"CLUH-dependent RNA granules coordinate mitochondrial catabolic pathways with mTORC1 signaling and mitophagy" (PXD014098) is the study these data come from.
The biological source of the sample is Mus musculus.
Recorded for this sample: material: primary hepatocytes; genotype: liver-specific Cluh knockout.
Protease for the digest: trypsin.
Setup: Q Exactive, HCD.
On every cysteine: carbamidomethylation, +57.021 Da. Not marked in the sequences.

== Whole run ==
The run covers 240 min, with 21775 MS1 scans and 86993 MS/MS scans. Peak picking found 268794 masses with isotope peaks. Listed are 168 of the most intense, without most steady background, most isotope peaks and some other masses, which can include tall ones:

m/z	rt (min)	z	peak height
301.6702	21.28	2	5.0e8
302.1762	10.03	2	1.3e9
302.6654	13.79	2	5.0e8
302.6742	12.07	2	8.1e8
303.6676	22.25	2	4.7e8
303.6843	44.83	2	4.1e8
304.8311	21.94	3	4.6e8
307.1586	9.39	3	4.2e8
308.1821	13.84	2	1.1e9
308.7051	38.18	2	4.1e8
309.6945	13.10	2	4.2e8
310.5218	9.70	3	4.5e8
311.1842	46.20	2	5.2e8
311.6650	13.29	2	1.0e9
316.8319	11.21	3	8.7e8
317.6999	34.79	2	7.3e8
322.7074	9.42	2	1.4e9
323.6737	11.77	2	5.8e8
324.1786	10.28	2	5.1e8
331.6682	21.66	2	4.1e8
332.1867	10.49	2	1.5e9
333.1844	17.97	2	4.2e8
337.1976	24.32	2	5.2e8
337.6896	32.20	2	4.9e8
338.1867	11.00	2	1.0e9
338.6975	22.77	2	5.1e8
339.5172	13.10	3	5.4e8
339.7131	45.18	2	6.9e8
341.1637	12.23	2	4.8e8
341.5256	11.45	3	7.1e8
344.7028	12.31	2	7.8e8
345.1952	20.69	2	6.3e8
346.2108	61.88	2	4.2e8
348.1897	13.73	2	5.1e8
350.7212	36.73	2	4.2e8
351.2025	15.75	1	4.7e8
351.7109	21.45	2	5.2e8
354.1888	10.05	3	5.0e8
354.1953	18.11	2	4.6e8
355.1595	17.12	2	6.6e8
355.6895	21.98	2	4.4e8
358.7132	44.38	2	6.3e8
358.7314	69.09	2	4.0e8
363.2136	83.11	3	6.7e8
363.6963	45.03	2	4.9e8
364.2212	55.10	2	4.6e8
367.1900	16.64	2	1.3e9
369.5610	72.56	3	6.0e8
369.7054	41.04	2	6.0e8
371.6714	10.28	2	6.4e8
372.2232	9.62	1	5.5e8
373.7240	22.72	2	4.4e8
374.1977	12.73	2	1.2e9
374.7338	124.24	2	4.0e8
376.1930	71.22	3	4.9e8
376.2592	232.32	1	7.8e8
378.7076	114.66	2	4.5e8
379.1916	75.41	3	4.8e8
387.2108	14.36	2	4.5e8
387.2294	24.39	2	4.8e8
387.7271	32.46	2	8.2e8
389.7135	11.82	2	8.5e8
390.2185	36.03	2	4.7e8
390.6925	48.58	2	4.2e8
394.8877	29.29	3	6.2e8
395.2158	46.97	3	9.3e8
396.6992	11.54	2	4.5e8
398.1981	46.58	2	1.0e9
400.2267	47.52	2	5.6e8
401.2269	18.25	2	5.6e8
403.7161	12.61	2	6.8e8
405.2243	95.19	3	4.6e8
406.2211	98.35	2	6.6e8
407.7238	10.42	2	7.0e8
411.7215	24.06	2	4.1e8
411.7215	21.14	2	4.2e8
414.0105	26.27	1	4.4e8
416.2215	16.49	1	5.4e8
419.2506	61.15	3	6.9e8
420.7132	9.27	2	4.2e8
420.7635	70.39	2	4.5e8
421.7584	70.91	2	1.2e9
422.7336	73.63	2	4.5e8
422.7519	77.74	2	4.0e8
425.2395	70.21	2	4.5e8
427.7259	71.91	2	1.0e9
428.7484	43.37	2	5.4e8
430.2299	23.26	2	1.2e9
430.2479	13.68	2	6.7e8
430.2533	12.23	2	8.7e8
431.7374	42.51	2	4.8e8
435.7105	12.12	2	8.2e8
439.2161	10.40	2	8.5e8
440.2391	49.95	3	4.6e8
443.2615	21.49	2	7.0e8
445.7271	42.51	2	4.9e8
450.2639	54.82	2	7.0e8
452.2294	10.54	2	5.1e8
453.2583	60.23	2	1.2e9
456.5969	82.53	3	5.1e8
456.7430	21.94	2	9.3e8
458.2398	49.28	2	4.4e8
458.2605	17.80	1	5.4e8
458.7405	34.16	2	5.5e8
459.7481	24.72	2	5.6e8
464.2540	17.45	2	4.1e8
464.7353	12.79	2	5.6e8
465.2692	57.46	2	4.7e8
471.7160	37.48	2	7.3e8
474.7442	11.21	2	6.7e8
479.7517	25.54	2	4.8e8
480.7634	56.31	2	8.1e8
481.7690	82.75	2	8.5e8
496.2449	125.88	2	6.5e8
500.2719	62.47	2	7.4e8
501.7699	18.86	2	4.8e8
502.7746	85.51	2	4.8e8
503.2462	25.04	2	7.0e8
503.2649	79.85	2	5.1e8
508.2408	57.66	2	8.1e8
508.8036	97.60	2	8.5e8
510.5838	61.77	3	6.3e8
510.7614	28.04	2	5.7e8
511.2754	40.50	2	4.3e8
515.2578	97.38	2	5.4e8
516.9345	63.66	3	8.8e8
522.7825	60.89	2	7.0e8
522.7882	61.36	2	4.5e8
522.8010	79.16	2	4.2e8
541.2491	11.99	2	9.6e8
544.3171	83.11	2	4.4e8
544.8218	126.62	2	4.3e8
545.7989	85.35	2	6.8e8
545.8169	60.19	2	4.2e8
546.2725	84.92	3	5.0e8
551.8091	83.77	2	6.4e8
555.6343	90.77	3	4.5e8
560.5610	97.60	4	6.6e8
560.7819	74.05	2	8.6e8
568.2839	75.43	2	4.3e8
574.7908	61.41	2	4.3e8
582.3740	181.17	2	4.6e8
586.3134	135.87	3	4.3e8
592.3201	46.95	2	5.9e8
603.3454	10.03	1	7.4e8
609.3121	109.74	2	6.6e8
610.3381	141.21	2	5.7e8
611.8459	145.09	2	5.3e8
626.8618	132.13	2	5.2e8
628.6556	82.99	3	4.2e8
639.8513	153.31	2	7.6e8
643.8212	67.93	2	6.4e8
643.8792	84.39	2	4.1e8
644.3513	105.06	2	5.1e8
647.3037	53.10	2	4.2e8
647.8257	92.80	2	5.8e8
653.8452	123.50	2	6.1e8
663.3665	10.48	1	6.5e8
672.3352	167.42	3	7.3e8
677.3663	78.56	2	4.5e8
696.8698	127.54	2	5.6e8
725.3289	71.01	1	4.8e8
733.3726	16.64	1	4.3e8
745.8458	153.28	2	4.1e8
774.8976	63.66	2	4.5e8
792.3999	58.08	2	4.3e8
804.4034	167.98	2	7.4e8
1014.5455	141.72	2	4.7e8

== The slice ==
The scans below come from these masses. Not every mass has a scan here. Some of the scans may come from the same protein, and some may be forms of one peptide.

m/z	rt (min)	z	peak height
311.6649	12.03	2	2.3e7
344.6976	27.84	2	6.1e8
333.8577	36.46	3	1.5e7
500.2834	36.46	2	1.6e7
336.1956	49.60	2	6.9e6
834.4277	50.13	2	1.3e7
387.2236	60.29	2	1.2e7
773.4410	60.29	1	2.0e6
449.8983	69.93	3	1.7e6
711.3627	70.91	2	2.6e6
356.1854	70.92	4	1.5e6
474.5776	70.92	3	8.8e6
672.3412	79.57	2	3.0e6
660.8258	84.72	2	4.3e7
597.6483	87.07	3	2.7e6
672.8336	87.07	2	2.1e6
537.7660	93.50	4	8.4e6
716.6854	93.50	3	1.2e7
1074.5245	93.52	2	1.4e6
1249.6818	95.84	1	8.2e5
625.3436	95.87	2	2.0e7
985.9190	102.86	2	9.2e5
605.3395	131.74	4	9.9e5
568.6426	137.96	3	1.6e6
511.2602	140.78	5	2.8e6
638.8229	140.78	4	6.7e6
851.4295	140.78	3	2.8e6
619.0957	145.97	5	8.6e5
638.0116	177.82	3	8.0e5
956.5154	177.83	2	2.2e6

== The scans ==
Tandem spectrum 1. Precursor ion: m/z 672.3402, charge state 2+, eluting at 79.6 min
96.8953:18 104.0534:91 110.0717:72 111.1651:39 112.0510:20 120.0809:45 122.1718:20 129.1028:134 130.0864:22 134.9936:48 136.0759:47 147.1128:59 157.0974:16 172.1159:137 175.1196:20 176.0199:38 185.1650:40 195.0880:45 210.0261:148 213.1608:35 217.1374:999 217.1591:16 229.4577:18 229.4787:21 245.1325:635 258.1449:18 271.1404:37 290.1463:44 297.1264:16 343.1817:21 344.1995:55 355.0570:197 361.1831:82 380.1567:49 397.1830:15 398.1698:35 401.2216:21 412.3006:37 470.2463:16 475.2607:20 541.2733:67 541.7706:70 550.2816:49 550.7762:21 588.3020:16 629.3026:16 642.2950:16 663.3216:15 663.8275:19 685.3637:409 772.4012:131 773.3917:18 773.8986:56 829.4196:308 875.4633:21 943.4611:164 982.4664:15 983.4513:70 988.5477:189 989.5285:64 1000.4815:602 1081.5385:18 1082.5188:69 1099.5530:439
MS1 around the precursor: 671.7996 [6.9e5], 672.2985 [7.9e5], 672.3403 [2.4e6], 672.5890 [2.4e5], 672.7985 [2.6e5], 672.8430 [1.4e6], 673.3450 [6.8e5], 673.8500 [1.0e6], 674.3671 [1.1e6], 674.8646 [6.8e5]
Candidates: {"MIVGNGSPNLARD": "99%"}
Protein: Glycerol-3-phosphate acyltransferase 3 (Gpat3, Q8C0N2)
Peak assignments: {"104.05": "imm. M", "129.10": "internal VG-CO", "157.10": "internal VG", "185.17": "internal IV-CO", "213.16": "internal IV", "217.14": "a2", "245.13": "b2", "271.14": "internal VGN", "290.15": "y2", "343.18": "y6^2", "344.20": "b3", "361.18": "y3", "401.22": "b4", "541.27": "y11-H2O^2", "541.77": "y11-NH3^2", "550.28": "y11^2", "642.30": "b7-NH3", "663.83": "p-NH3^2", "685.36": "y6", "772.40": "y7", "829.42": "y8", "943.46": "y9", "982.47": "y10-H2O", "983.45": "y10-NH3", "1000.48": "y10", "1081.54": "y11-H2O", "1082.52": "y11-NH3", "1099.55": "y11"}

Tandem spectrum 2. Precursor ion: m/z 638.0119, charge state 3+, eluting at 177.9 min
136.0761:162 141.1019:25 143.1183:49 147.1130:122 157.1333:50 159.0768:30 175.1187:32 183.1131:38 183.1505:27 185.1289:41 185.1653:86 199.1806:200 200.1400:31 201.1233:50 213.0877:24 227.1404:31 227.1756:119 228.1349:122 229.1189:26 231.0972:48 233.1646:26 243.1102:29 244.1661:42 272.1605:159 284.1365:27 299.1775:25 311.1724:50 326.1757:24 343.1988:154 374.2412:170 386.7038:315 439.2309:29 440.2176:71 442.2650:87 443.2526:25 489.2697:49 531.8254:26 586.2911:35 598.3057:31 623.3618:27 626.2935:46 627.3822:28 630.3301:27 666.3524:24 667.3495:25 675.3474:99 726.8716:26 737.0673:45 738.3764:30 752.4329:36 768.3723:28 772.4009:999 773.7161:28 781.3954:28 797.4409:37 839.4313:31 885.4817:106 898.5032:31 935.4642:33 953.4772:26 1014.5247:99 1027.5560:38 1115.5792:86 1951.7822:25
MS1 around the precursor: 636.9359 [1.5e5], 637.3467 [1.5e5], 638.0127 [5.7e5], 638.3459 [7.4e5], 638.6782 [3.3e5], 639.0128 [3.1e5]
Candidates: {"SAIAVQGGLTELPWDGGLK": "99%"}
Protein: Glycerol-3-phosphate acyltransferase 3 (Gpat3, Q8C0N2)
Peak assignments: {"147.11": "y1", "157.13": "internal AI-CO", "159.08": "b2", "185.13": "internal AI", "200.14": "internal VQ-CO", "213.09": "internal TE-H2O", "228.13": "internal VQ", "231.10": "internal TE", "243.11": "internal QGG", "244.17": "a3", "272.16": "b3", "343.20": "b4", "374.24": "y4", "386.70": "y7^2", "442.27": "b5", "443.25": "y8^2", "489.27": "y5", "626.29": "internal PWDGGL", "666.35": "b8-H2O", "667.35": "b8-NH3", "675.35": "y6", "726.87": "y14-H2O^2", "772.40": "y7", "885.48": "y8", "898.50": "b10", "1014.52": "y9", "1027.56": "b11", "1115.58": "y10"}

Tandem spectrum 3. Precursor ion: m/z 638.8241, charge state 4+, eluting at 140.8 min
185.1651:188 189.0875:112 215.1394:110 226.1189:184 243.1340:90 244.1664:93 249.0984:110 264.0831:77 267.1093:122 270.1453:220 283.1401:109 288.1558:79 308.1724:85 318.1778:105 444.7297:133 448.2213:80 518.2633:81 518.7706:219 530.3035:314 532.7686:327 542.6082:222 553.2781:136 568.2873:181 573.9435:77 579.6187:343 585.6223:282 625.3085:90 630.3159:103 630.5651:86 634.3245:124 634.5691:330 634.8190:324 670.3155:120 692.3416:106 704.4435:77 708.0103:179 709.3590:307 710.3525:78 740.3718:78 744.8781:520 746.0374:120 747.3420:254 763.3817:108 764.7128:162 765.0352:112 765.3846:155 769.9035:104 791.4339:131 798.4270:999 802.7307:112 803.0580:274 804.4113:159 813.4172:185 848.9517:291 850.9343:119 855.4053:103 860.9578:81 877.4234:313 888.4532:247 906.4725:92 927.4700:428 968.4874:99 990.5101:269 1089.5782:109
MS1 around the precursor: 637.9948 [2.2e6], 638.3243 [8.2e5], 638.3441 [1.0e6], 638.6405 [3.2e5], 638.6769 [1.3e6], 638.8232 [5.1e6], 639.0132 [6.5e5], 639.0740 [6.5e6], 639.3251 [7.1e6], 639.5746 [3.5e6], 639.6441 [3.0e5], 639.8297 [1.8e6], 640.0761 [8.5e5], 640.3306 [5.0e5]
Candidates: {"WLRNIDEHANEDVERMLLGNK": "99%"}
Protein: Ras-related protein Rab-10 (Rab10, P61027)
Peak assignments: {"249.10": "internal EH-H2O", "267.11": "internal EH", "318.18": "y3", "530.30": "y9^2", "532.77": "b8^2", "542.61": "y14^3", "568.29": "b9^2", "585.62": "y15^3", "625.31": "b10^2", "634.32": "p-H2O^4", "634.57": "p-NH3^4", "634.82": "p-NH3^4 13C", "670.32": "b16^3", "708.01": "b17^3", "709.36": "y12^2", "744.88": "y13^2", "747.34": "b12^2", "764.71": "b19^3", "798.43": "b6", "802.73": "b20^3", "803.06": "b20^3 13C", "927.47": "b7"}

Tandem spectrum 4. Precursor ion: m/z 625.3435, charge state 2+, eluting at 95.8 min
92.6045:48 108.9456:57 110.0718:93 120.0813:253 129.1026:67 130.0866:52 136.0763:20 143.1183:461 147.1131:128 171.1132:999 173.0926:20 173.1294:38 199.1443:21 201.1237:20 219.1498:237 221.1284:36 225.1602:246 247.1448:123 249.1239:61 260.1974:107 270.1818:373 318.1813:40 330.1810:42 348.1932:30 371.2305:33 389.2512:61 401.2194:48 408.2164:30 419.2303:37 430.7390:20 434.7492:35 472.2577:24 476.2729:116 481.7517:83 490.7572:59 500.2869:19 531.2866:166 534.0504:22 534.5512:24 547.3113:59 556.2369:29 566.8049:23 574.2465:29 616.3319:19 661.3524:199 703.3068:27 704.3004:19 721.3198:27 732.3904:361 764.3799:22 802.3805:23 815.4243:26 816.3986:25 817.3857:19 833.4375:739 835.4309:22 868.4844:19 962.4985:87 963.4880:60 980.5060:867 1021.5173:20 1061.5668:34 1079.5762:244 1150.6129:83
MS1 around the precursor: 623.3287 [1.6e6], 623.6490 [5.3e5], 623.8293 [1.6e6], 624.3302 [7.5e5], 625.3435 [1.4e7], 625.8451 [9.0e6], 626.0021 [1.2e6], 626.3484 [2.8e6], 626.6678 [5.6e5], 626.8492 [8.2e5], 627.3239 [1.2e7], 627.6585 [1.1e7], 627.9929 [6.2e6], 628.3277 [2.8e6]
Candidates: {"VAVFTANASEIK": "99%"}
Protein: Large ribosomal subunit protein uL1m (Mrpl1, Q99N96)
Peak assignments: {"120.08": "imm. F", "129.10": "y1-H2O", "130.09": "y1-NH3", "143.12": "a2", "147.11": "y1", "171.11": "b2", "173.09": "internal TA", "219.15": "internal VF-CO", "221.13": "internal FT-CO", "247.14": "internal VF", "249.12": "internal FT", "260.20": "y2", "270.18": "b3", "318.18": "internal AVF", "330.18": "internal VFT-H2O", "348.19": "internal VFT", "371.23": "y3-H2O", "408.22": "y8-H2O^2", "419.23": "internal AVFT", "476.27": "y4", "481.75": "y9-H2O^2", "490.76": "y9^2", "500.29": "b5-H2O", "531.29": "y10-H2O^2", "547.31": "y5", "566.80": "y11-H2O^2", "661.35": "y6", "732.39": "y7", "815.42": "y8-H2O", "833.44": "y8", "962.50": "y9-H2O", "963.49": "y9-NH3", "980.51": "y9", "1061.57": "y10-H2O", "1079.58": "y10", "1150.61": "y11"}

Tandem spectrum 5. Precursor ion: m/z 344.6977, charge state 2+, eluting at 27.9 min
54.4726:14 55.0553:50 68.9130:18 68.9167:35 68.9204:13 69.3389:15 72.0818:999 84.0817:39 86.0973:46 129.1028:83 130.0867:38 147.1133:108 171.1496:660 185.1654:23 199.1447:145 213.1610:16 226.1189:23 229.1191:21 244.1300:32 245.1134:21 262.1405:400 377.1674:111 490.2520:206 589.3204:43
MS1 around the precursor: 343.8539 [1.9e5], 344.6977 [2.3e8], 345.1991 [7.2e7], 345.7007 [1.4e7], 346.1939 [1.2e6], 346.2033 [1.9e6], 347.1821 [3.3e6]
Candidates: unidentified

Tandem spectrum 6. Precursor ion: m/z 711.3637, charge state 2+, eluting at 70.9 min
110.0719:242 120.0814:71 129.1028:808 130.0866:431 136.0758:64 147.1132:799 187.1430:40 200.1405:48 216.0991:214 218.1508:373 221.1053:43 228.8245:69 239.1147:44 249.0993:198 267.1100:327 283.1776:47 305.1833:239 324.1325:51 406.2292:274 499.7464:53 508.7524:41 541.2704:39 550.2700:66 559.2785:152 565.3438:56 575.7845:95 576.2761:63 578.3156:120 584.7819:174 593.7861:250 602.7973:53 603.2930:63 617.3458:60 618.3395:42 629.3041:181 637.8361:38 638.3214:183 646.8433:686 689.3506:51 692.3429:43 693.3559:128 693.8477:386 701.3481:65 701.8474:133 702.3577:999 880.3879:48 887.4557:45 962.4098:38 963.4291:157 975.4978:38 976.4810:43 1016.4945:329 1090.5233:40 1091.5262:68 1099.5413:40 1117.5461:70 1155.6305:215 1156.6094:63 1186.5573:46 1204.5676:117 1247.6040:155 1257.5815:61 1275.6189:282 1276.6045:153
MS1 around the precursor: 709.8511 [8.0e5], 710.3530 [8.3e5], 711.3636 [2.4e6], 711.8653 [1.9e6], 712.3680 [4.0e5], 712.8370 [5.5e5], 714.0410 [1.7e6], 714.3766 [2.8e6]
Candidates: {"EHGIRFFETSAK": "99%"}
Protein: Ras-related protein Rab-10 (Rab10, P61027)
Peak assignments: {"110.07": "imm. H", "120.08": "imm. F", "129.10": "y1-H2O", "130.09": "y1-NH3", "147.11": "y1", "200.14": "y2-H2O", "218.15": "y2", "239.11": "a2", "249.10": "b2-H2O", "267.11": "b2", "305.18": "y3", "324.13": "b3", "406.23": "y4", "499.75": "b8-H2O^2", "508.75": "b8^2", "550.27": "b9-H2O^2", "559.28": "b9^2", "578.32": "y10^2", "593.79": "b10-H2O^2", "602.80": "b10^2", "629.30": "b11-H2O^2", "637.84": "y11-H2O^2", "646.84": "y11^2", "702.36": "p-H2O^2", "887.46": "b7", "1016.49": "b8", "1099.54": "b9-H2O", "1117.55": "b9", "1155.63": "y10", "1186.56": "b10-H2O", "1204.57": "b10", "1275.62": "b11"}

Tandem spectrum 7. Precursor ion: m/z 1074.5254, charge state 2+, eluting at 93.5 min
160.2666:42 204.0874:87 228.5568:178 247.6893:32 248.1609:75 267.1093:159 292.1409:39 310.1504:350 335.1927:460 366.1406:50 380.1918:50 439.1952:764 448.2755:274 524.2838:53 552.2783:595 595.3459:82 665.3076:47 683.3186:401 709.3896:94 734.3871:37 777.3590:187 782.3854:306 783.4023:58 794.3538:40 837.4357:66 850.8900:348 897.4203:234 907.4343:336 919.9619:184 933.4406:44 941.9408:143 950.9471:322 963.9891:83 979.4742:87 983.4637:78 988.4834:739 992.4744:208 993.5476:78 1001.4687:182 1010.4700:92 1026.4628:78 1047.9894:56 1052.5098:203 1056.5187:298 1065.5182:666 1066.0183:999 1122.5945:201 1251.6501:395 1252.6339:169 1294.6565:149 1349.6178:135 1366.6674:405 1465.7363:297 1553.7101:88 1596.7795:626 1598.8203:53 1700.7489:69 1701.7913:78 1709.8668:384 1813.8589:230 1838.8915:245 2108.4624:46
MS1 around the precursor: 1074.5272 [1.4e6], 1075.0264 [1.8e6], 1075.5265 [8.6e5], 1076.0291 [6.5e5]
Candidates: {"TAHEIMVDEERQNFLSTK": "99%"}
Protein: Large ribosomal subunit protein uL1m (Mrpl1, Q99N96)
Peak assignments: {"248.16": "y2", "267.11": "internal HE", "292.14": "b3-H2O", "310.15": "b3", "335.19": "y3", "380.19": "internal HEI", "439.20": "b4", "448.28": "y4", "524.28": "a5", "552.28": "b5", "595.35": "y5", "665.31": "b6-H2O", "683.32": "b6", "709.39": "y6", "777.36": "b13^2", "782.39": "b7", "837.44": "y7", "850.89": "b14^2", "897.42": "b8", "907.43": "b15^2", "919.96": "y15^2", "941.94": "b16-H2O^2", "950.95": "b16^2", "979.47": "y16-H2O^2", "988.48": "y16^2", "992.47": "b17-H2O^2", "993.55": "y8", "1001.47": "b17^2", "1026.46": "b9", "1065.52": "p-H2O^2", "1066.02": "p-NH3^2", "1122.59": "y9", "1251.65": "y10", "1349.62": "y11-NH3", "1366.67": "y11", "1465.74": "y12", "1553.71": "b13", "1596.78": "y13", "1700.75": "b14", "1709.87": "y14", "1813.86": "b15", "1838.89": "y15"}

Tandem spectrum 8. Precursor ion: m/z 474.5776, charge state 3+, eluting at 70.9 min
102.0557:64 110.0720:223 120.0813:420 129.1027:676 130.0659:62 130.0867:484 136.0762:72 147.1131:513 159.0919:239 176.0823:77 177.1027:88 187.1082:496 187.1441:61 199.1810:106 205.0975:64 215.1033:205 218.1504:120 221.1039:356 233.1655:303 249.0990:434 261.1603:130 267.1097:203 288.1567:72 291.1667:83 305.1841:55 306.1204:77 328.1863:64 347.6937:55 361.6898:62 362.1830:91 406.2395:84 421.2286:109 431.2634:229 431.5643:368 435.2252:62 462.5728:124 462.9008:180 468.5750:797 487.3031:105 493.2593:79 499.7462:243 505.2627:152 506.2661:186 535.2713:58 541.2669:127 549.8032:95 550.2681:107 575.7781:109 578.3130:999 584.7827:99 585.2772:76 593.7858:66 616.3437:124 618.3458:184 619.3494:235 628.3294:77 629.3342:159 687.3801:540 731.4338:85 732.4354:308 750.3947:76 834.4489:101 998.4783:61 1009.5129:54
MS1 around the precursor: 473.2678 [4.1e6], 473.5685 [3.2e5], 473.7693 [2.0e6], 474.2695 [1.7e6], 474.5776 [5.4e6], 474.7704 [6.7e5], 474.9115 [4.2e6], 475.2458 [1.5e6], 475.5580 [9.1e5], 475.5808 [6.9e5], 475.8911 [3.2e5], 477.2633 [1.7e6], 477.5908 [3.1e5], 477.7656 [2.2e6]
Same neutral mass as scan 6, in a different charge state and at about the same time. The peaks in common include that scan's b2, y1, y2, y3 and y10^2.
Candidates: {"EHGIRFFETSAK": "99%"}
Protein: Ras-related protein Rab-10 (Rab10, P61027)
Peak assignments: {"102.06": "a1", "110.07": "imm. H", "120.08": "imm. F", "129.10": "y1-H2O", "130.09": "y1-NH3", "147.11": "y1", "218.15": "y2", "249.10": "b2-H2O", "267.11": "b2", "288.16": "y3-NH3", "305.18": "y3", "306.12": "b3-H2O", "361.69": "b6-H2O^2", "362.18": "b6-NH3^2", "431.56": "y11^3", "435.23": "b7-H2O^2", "468.58": "p-H2O^3", "493.26": "y8^2", "499.75": "b8-H2O^2", "535.27": "y5", "549.80": "y9^2", "550.27": "b9-H2O^2", "578.31": "y10^2", "593.79": "b10-H2O^2", "998.48": "b8-H2O"}
Probably mixed in: DVIIVDSGK (2+, m/z 473.27): b2 215.10, y3 291.17, b3 328.19, y5 505.26, y6 618.35, y7 731.43

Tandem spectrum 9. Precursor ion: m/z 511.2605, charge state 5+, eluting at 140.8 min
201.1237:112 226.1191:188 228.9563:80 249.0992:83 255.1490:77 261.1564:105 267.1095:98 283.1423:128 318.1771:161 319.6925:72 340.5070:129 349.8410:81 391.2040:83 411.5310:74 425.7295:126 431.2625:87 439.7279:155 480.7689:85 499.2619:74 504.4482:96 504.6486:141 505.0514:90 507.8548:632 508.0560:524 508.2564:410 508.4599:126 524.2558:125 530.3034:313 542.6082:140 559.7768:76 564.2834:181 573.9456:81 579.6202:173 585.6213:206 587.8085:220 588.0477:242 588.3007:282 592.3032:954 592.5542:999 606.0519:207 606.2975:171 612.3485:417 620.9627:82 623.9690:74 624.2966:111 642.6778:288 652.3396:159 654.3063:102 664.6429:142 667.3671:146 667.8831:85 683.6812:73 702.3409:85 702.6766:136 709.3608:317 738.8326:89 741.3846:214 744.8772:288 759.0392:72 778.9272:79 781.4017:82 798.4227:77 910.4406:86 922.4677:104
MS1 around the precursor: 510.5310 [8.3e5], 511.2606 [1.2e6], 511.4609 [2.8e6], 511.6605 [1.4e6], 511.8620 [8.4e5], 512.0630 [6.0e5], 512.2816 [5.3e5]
Same neutral mass as scan 3, at another charge and at about the same time. The peaks in common include scan 3's b6, y3, y9^2, y12^2, y13^2, y14^3 and y15^3.
Candidates: {"WLRNIDEHANEDVERMLLGNK": "99%"}
Protein: Ras-related protein Rab-10 (Rab10, P61027)
Peak assignments: {"261.16": "y2", "318.18": "y3", "391.20": "b6-NH3^2", "431.26": "y4", "480.77": "y8^2", "499.26": "internal RNID", "507.85": "p-NH3^5", "508.06": "p-NH3^5 13C", "508.26": "p-NH3^5 13C2", "508.46": "p-NH3^5 13C3", "524.26": "b8-NH3^2", "530.30": "y9^2", "542.61": "y14^3", "559.78": "b9-NH3^2", "585.62": "y15^3", "623.97": "y16^3", "652.34": "y11^2", "709.36": "y12^2", "738.83": "b12-NH3^2", "744.88": "y13^2", "781.40": "b6-NH3", "798.42": "b6", "910.44": "b7-NH3"}

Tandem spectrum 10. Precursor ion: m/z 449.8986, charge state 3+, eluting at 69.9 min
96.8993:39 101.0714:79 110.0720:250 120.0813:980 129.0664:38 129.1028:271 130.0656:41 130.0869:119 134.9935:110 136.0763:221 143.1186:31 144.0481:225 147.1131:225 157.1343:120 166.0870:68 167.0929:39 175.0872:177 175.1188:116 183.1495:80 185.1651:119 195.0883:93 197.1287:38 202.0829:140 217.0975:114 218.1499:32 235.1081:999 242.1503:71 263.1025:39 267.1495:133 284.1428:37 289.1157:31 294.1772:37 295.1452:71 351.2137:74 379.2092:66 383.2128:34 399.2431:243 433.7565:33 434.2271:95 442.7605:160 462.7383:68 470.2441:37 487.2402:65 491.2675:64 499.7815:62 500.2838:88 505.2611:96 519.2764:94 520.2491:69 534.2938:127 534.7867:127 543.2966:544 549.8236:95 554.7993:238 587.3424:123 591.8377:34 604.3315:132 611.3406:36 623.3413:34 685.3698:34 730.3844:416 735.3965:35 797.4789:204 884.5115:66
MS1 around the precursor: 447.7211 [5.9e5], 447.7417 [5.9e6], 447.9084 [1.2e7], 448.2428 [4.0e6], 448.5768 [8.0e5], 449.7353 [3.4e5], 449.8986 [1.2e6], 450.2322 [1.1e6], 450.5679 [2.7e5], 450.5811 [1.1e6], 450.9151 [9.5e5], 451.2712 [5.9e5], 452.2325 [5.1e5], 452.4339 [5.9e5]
Candidates: {"DFSNSPLHRFK": "99%"}
Protein: Polypyrimidine tract-binding protein 3 (Ptbp3, Q8BHD7)
Peak assignments: {"110.07": "imm. H", "120.08": "imm. F", "129.10": "y1-H2O", "130.09": "y1-NH3", "147.11": "y1", "202.08": "internal SN", "235.11": "a2", "263.10": "b2", "289.12": "internal SNS", "399.24": "y6^2", "433.76": "y7-H2O^2", "442.76": "y7^2", "491.27": "y8-NH3^2", "499.78": "y8^2", "534.29": "y9-H2O^2", "534.79": "y9-NH3^2", "543.30": "y9^2", "587.34": "y4", "797.48": "y6", "884.51": "y7"}

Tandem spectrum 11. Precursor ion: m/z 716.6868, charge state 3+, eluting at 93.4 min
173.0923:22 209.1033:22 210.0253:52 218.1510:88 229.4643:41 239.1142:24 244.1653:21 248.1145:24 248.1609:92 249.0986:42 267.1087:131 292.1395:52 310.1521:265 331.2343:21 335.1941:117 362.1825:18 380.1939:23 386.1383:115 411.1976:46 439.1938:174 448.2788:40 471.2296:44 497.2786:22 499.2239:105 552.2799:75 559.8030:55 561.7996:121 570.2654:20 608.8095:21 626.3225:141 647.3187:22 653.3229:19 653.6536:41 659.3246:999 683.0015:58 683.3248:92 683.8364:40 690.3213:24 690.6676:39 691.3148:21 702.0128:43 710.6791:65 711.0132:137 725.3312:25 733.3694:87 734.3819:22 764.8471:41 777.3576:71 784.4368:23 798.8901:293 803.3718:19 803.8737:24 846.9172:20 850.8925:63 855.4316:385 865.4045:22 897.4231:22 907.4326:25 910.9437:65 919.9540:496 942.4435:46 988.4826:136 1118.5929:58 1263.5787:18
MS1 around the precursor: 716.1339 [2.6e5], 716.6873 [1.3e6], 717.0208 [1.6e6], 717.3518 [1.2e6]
The same neutral mass as scan 7, at another charge and at about the same time. The peaks in common include scan 7's b13^2, b14^2, b15^2, y2, y3, y4, y15^2 and y16^2.
Candidates: {"TAHEIMVDEERQNFLSTK": "99%"}
Protein: Large ribosomal subunit protein uL1m (Mrpl1, Q99N96)
Peak assignments: {"173.09": "b2", "209.10": "internal AH", "239.11": "internal HE-CO", "248.16": "y2", "249.10": "internal HE-H2O", "267.11": "internal HE", "292.14": "b3-H2O", "310.15": "b3", "335.19": "y3", "362.18": "internal HEI-H2O", "380.19": "internal HEI", "411.20": "a4", "439.19": "b4", "448.28": "y4", "497.28": "y8^2", "552.28": "b5", "561.80": "y9^2", "626.32": "y10^2", "659.32": "y16^3", "683.00": "y17^3", "683.32": "b6", "683.84": "y11^2", "710.68": "p-H2O^3", "711.01": "p-NH3^3", "733.37": "y12^2", "777.36": "b13^2", "798.89": "y13^2", "846.92": "y14-NH3^2", "850.89": "b14^2", "855.43": "y14^2", "897.42": "b8", "907.43": "b15^2", "910.94": "y15-H2O^2", "919.95": "y15^2", "942.44": "b16-NH3^2", "988.48": "y16^2"}

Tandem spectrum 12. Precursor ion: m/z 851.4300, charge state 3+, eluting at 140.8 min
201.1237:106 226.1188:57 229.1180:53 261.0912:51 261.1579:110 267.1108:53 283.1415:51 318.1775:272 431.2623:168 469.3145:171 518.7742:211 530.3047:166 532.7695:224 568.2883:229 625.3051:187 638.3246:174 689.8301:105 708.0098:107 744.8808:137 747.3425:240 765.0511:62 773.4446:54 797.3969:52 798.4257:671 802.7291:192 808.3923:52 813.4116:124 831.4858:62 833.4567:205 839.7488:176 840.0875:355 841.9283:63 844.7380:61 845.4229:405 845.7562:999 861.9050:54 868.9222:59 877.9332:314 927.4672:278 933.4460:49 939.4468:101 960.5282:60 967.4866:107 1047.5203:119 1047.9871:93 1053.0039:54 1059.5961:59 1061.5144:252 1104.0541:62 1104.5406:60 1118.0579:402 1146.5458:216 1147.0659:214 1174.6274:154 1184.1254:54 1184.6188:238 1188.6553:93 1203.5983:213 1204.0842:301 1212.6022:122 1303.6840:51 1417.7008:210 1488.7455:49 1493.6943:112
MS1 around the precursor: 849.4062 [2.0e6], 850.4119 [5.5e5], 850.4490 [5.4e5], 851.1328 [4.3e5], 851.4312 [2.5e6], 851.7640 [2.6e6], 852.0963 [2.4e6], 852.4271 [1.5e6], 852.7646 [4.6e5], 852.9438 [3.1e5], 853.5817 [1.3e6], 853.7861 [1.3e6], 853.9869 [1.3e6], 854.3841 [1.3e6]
The same neutral mass as scan 3, at another charge and at about the same time. Shared peaks include that scan's b7, b8^2, b9^2, b10^2, b12^2, y3, y9^2 and y13^2.
Candidates: {"WLRNIDEHANEDVERMLLGNK": "99%"}
Protein: Ras-related protein Rab-10 (Rab10, P61027)
Peak assignments: {"201.12": "internal ID-CO", "229.12": "internal ID", "261.16": "y2", "267.11": "internal EH", "318.18": "y3", "431.26": "y4", "530.30": "y9^2", "532.77": "b8^2", "568.29": "b9^2", "625.31": "b10^2", "689.83": "b11^2", "744.88": "y13^2", "747.34": "b12^2", "798.43": "b6", "813.41": "y14^2", "831.49": "y7", "845.42": "p-H2O^3", "845.76": "p-NH3^3", "868.92": "y15-H2O^2", "877.93": "y15^2", "927.47": "b7", "939.45": "b15^2", "960.53": "y8", "1047.52": "b8-NH3", "1053.00": "b17-NH3^2", "1059.60": "y9", "1061.51": "b17^2", "1118.06": "b18^2", "1146.55": "b19^2", "1174.63": "y10", "1203.60": "b20^2", "1303.68": "y11", "1417.70": "y12", "1488.75": "y13", "1493.69": "b12"}

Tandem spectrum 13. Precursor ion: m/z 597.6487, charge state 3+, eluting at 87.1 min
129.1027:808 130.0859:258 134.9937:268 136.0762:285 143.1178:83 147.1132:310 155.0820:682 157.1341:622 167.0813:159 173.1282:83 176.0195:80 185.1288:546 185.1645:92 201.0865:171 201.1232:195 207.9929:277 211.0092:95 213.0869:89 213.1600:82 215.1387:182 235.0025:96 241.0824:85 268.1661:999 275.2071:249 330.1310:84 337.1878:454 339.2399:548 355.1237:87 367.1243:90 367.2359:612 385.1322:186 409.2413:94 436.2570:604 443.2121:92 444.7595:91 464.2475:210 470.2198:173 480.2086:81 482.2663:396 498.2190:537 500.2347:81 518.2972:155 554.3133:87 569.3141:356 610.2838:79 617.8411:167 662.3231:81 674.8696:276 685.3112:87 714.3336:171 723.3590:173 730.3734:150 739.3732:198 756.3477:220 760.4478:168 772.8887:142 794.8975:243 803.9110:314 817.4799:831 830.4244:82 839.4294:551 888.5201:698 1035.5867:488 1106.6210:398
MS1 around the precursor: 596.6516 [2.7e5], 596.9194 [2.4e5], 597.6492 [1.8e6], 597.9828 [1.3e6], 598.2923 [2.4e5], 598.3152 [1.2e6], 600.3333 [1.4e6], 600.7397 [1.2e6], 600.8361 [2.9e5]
Candidates: {"IAEENGAAFAGGTDLVKK": "99%"}
Protein: Large ribosomal subunit protein uL1m (Mrpl1, Q99N96)
Peak assignments: {"129.10": "y1-H2O", "130.09": "y1-NH3", "147.11": "y1", "157.13": "a2", "185.13": "b2", "185.16": "internal LV-CO", "201.09": "internal AE", "213.16": "internal LV", "275.21": "y2", "330.13": "internal AEE", "409.24": "y8^2", "443.21": "b4", "444.76": "y9^2", "518.30": "y10^2", "617.84": "y13^2", "674.87": "y14^2", "685.31": "b7", "730.37": "y15-H2O^2", "739.37": "y15^2", "756.35": "b8", "760.45": "y7", "794.90": "y16-H2O^2", "803.91": "y16^2", "817.48": "y8", "830.42": "y17-H2O^2", "839.43": "y17^2", "888.52": "y9", "1035.59": "y10", "1106.62": "y11"}

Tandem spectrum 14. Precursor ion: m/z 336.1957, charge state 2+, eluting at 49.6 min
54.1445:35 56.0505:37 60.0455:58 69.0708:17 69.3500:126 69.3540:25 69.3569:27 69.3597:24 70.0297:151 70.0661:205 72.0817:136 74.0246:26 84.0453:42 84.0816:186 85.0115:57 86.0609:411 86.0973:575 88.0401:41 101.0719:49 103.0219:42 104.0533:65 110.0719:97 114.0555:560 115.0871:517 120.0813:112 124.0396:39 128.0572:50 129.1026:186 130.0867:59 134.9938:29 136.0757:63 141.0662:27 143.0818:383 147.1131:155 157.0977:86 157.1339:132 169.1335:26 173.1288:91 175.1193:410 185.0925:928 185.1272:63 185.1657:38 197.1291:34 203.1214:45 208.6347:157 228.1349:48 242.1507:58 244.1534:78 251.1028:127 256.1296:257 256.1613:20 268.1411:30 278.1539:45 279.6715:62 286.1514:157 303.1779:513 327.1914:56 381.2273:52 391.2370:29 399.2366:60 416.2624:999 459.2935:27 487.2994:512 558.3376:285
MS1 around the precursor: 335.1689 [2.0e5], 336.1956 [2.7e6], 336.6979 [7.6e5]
Candidates: unknown

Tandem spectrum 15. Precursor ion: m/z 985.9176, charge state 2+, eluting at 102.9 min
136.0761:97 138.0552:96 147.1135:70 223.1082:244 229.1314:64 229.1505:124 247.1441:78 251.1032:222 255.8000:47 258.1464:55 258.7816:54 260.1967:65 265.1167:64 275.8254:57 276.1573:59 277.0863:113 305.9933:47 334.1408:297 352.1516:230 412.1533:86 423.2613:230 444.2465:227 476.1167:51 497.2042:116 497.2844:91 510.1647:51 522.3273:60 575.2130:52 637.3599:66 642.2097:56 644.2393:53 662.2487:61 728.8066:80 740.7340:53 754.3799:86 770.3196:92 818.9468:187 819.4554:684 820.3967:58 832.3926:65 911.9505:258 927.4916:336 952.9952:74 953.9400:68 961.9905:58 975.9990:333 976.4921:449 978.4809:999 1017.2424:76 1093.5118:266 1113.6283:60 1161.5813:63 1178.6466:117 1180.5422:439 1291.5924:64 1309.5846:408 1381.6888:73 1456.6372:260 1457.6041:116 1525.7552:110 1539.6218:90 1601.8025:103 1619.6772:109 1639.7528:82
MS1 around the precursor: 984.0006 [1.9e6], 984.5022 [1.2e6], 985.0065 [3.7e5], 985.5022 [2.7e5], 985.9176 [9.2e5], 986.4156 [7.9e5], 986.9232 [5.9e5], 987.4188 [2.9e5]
Candidates: {"SYTYM(+15.99)ESDPEDDVYLK": "99%"}
Protein: Large ribosomal subunit protein uL1m (Mrpl1, Q99N96)
Peak assignments: {"136.08": "imm. Y", "147.11": "y1", "223.11": "a2", "251.10": "b2", "260.20": "y2", "265.12": "internal YT", "277.09": "internal M(+15.99)E", "334.14": "b3-H2O", "352.15": "b3", "412.15": "internal TYM(+15.99)", "423.26": "y3", "497.20": "b4-H2O", "522.33": "y4", "637.36": "y5", "644.24": "b5-H2O", "662.25": "b5", "728.81": "y12^2", "978.48": "y8", "1093.51": "y9", "1180.54": "y10", "1291.59": "y11-H2O", "1309.58": "y11", "1456.64": "y12", "1619.68": "y13"}

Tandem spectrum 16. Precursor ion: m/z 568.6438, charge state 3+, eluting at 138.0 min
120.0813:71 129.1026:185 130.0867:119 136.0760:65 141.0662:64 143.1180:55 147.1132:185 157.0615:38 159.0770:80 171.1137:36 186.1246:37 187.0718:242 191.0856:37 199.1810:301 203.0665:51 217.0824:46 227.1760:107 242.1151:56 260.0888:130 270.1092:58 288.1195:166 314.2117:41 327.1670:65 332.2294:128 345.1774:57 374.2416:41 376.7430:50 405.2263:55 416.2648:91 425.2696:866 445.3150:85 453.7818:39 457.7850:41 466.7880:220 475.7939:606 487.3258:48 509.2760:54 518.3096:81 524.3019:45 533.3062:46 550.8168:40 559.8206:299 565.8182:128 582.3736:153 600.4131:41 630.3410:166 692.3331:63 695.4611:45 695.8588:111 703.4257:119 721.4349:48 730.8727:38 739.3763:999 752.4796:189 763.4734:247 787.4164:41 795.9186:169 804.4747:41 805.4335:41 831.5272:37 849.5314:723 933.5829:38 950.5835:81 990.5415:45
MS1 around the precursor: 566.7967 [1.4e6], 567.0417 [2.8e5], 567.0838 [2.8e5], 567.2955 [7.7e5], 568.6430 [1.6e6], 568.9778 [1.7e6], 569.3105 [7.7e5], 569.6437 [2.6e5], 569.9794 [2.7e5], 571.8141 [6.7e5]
Candidates: {"LLSMELQEALSRTGR": "90%"}
Protein: Protein canopy homolog 4 (Cnpy4, Q8BQ47)
Peak assignments: {"199.18": "a2", "227.18": "b2", "314.21": "b3", "509.28": "y9^2", "565.82": "y10^2", "630.34": "y11^2", "695.86": "y12^2", "739.38": "y13^2", "795.92": "y14^2"}
Probably mixed in: SDGIYIINLK (2+, m/z 568.32): y1 147.11, b2 203.07, b3 260.09, y3 374.24, y4 487.33, y5 600.41, y6 763.47, y8 933.58

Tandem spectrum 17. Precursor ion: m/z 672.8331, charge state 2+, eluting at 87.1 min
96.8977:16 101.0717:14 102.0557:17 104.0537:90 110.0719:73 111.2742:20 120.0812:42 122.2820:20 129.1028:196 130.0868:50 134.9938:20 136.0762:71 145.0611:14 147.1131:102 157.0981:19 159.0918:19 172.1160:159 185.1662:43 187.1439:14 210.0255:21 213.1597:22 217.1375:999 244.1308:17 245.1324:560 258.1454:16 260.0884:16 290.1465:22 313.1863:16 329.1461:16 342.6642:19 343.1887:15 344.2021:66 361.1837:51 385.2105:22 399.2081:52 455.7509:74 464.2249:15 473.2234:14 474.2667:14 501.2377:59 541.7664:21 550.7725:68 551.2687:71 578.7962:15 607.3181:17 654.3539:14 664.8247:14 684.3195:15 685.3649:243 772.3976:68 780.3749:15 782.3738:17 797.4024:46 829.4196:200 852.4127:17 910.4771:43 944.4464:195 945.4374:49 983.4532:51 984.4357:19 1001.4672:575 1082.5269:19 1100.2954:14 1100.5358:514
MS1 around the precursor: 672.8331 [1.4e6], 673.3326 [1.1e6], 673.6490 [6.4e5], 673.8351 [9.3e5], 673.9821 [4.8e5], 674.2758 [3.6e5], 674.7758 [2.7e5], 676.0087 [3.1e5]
Relative to scan 1, the neutral mass is about 0.99 Da heavier. The peaks in common include that scan's b2, b3, y2, y3, y6, y6^2, y7 and y8. Shifted by that mass, divided by the ion's charge: scan 1's y9 to 944.45, y10 to 1001.47, y11 to 1100.54, y11^2 to 550.77.
Candidates: {"MIVGN(+0.98)GSPNLARD": "99%"}
Protein: Glycerol-3-phosphate acyltransferase 3 (Gpat3, Q8C0N2)
Peak assignments: {"104.05": "imm. M", "129.10": "internal VG-CO", "145.06": "internal GS", "157.10": "internal VG", "185.17": "internal IV-CO", "213.16": "internal IV", "217.14": "a2", "245.13": "b2", "260.09": "internal N(+0.98)GS", "290.15": "y2", "329.15": "internal VGN(+0.98)G", "343.19": "y6^2", "344.20": "b3", "361.18": "y3", "385.21": "internal IVGN(+0.98)", "474.27": "y4", "501.24": "y10^2", "541.77": "y11-H2O^2", "550.77": "y11^2", "607.32": "y12^2", "685.36": "y6", "772.40": "y7", "829.42": "y8", "944.45": "y9", "983.45": "y10-H2O", "984.44": "y10-NH3", "1001.47": "y10", "1082.53": "y11-H2O", "1100.54": "y11"}

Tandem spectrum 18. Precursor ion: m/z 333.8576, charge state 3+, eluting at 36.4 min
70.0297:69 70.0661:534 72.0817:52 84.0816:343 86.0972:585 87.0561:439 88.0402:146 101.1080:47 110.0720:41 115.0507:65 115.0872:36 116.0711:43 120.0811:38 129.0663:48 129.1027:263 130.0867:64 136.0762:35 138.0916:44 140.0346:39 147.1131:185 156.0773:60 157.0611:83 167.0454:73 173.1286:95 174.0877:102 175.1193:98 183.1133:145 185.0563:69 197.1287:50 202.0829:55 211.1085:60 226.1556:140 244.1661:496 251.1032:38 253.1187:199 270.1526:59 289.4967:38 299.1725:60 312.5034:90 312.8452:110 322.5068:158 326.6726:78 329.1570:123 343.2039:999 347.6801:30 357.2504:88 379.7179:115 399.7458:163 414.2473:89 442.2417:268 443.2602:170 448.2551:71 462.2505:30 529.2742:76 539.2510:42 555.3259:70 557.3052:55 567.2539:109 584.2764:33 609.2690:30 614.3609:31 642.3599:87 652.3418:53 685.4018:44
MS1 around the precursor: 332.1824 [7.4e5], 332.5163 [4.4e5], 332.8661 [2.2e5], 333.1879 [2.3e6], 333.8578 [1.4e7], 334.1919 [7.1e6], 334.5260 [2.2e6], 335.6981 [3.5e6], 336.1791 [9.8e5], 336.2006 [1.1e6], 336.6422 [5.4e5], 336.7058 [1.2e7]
Candidates: {"NSIGRDIPK": "99%"}
Protein: Large ribosomal subunit protein uL1m (Mrpl1, Q99N96)
Peak assignments: {"70.07": "imm. P", "84.08": "imm. K-NH3", "86.10": "imm. L/I", "87.06": "a1", "88.04": "imm. D", "101.11": "imm. K", "129.10": "y1-H2O", "130.09": "y1-NH3", "147.11": "y1", "174.09": "a2", "185.06": "b2-NH3", "202.08": "b2", "226.16": "y2-H2O", "244.17": "y2", "329.16": "internal GRD", "343.20": "y6^2", "357.25": "y3", "399.75": "y7^2", "414.25": "internal SIGR", "442.24": "internal IGRD", "443.26": "y8^2", "685.40": "y6"}

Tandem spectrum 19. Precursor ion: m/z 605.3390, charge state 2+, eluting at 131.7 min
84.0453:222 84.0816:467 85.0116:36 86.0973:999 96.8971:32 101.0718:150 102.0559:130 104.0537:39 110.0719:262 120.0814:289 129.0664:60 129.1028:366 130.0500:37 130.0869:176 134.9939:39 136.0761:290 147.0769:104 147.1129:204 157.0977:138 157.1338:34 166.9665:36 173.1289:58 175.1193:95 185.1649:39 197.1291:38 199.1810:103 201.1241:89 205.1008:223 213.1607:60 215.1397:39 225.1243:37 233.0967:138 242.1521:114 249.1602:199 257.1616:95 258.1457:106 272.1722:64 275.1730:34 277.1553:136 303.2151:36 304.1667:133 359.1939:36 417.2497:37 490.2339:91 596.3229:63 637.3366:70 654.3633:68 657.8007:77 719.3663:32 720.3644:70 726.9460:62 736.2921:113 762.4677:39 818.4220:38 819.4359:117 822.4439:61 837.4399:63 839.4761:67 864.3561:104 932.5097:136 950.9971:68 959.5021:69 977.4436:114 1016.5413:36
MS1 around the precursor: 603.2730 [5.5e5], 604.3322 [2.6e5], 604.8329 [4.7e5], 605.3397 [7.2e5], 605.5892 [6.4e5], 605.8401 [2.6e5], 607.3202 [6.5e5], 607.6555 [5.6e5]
Candidates: no peptide assigned

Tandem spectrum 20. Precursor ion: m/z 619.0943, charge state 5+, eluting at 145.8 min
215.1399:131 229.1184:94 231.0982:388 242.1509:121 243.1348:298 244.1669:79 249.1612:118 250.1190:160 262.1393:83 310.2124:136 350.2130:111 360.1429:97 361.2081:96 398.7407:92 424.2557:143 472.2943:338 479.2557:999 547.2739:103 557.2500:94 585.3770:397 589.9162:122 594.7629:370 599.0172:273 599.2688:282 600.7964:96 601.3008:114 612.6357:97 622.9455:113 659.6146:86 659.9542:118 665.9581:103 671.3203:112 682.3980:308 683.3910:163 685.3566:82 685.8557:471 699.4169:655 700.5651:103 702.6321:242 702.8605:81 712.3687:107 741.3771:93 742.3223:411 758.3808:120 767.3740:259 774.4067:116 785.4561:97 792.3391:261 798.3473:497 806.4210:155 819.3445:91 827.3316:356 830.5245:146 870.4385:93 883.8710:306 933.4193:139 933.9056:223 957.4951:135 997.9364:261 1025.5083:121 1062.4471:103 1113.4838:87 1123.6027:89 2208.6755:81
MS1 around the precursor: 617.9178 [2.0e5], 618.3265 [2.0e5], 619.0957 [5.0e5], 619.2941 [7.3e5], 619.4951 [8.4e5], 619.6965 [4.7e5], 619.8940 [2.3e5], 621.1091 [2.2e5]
Candidates: no peptide assigned

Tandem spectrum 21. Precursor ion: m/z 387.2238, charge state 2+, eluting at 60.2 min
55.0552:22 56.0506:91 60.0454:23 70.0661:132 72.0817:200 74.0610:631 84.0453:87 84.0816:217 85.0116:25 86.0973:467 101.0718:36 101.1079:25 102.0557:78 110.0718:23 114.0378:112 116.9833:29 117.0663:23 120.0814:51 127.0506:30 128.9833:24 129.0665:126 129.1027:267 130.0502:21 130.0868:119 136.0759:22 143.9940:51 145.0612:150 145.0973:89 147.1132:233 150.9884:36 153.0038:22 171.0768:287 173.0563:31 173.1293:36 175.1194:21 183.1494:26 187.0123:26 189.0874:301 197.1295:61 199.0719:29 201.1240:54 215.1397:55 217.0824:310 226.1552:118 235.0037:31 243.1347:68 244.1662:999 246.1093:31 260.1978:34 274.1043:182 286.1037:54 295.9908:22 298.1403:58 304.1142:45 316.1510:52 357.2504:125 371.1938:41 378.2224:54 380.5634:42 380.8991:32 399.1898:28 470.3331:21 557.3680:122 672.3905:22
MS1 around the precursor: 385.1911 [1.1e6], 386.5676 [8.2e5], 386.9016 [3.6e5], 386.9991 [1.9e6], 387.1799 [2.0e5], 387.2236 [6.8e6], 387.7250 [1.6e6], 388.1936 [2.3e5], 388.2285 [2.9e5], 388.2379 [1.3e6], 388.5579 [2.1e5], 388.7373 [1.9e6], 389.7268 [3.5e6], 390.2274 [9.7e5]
Candidates: {"TDSLLPK": "99%"}
Protein: Large ribosomal subunit protein uL1m (Mrpl1, Q99N96)
Peak assignments: {"60.05": "imm. S", "70.07": "imm. P", "74.06": "a1", "84.08": "imm. K-NH3", "86.10": "imm. L/I", "101.11": "imm. K", "129.10": "y1-H2O", "130.09": "y1-NH3", "147.11": "y1", "173.13": "internal SL-CO", "189.09": "a2", "199.07": "b2-H2O", "201.12": "internal SL", "217.08": "b2", "226.16": "y2-H2O", "244.17": "y2", "286.10": "b3-H2O", "298.14": "internal DSL-H2O", "304.11": "b3", "316.15": "internal DSL", "357.25": "y3", "378.22": "p-H2O^2", "399.19": "b4-H2O", "470.33": "y4", "557.37": "y5", "672.39": "y6"}

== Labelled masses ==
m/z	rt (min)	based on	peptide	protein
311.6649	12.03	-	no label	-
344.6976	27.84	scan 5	no label	-
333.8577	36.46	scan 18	NSIGRDIPK	Mrpl1
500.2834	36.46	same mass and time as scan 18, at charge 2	NSIGRDIPK	Mrpl1
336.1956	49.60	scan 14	no label	-
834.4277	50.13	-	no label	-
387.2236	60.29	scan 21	TDSLLPK	Mrpl1
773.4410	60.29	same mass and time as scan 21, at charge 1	TDSLLPK	Mrpl1
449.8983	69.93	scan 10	DFSNSPLHRFK	Ptbp3
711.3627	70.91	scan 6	EHGIRFFETSAK	Rab10
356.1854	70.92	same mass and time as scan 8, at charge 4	EHGIRFFETSAK	Rab10
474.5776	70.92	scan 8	EHGIRFFETSAK	Rab10
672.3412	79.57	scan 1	MIVGNGSPNLARD	Gpat3
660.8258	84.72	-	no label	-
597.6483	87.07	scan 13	IAEENGAAFAGGTDLVKK	Mrpl1
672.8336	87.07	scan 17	MIVGN(+0.98)GSPNLARD	Gpat3
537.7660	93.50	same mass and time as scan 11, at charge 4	TAHEIMVDEERQNFLSTK	Mrpl1
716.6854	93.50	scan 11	TAHEIMVDEERQNFLSTK	Mrpl1
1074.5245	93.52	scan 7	TAHEIMVDEERQNFLSTK	Mrpl1
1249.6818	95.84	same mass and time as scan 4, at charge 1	VAVFTANASEIK	Mrpl1
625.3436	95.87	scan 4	VAVFTANASEIK	Mrpl1
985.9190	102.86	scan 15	SYTYM(+15.99)ESDPEDDVYLK	Mrpl1
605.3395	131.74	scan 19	no label	-
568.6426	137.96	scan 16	LLSMELQEALSRTGR	Cnpy4
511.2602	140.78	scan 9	WLRNIDEHANEDVERMLLGNK	Rab10
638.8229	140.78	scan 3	WLRNIDEHANEDVERMLLGNK	Rab10
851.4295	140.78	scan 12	WLRNIDEHANEDVERMLLGNK	Rab10
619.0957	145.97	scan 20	no label	-
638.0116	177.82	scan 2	SAIAVQGGLTELPWDGGLK	Gpat3
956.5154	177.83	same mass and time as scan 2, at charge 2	SAIAVQGGLTELPWDGGLK	Gpat3

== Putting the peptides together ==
- Scans 1, 2 and 17: 2 peptides of Glycerol-3-phosphate acyltransferase 3 (Gpat3, Q8C0N2). These scans cover residues 389-407 and 426-438 of its 438 residues.
- Scans 3, 6, 8, 9 and 12: 2 peptides of Ras-related protein Rab-10 (Rab10, P61027). These scans cover residues 103-123 and 143-154 of its 200 residues.
- Scans 4, 7, 11, 13, 15, 18 and 21: 6 peptides of Large ribosomal subunit protein uL1m (Mrpl1, Q99N96). These scans cover residues 79-94, 162-191, 229-237, 244-261 and 312-318 of its 336 residues.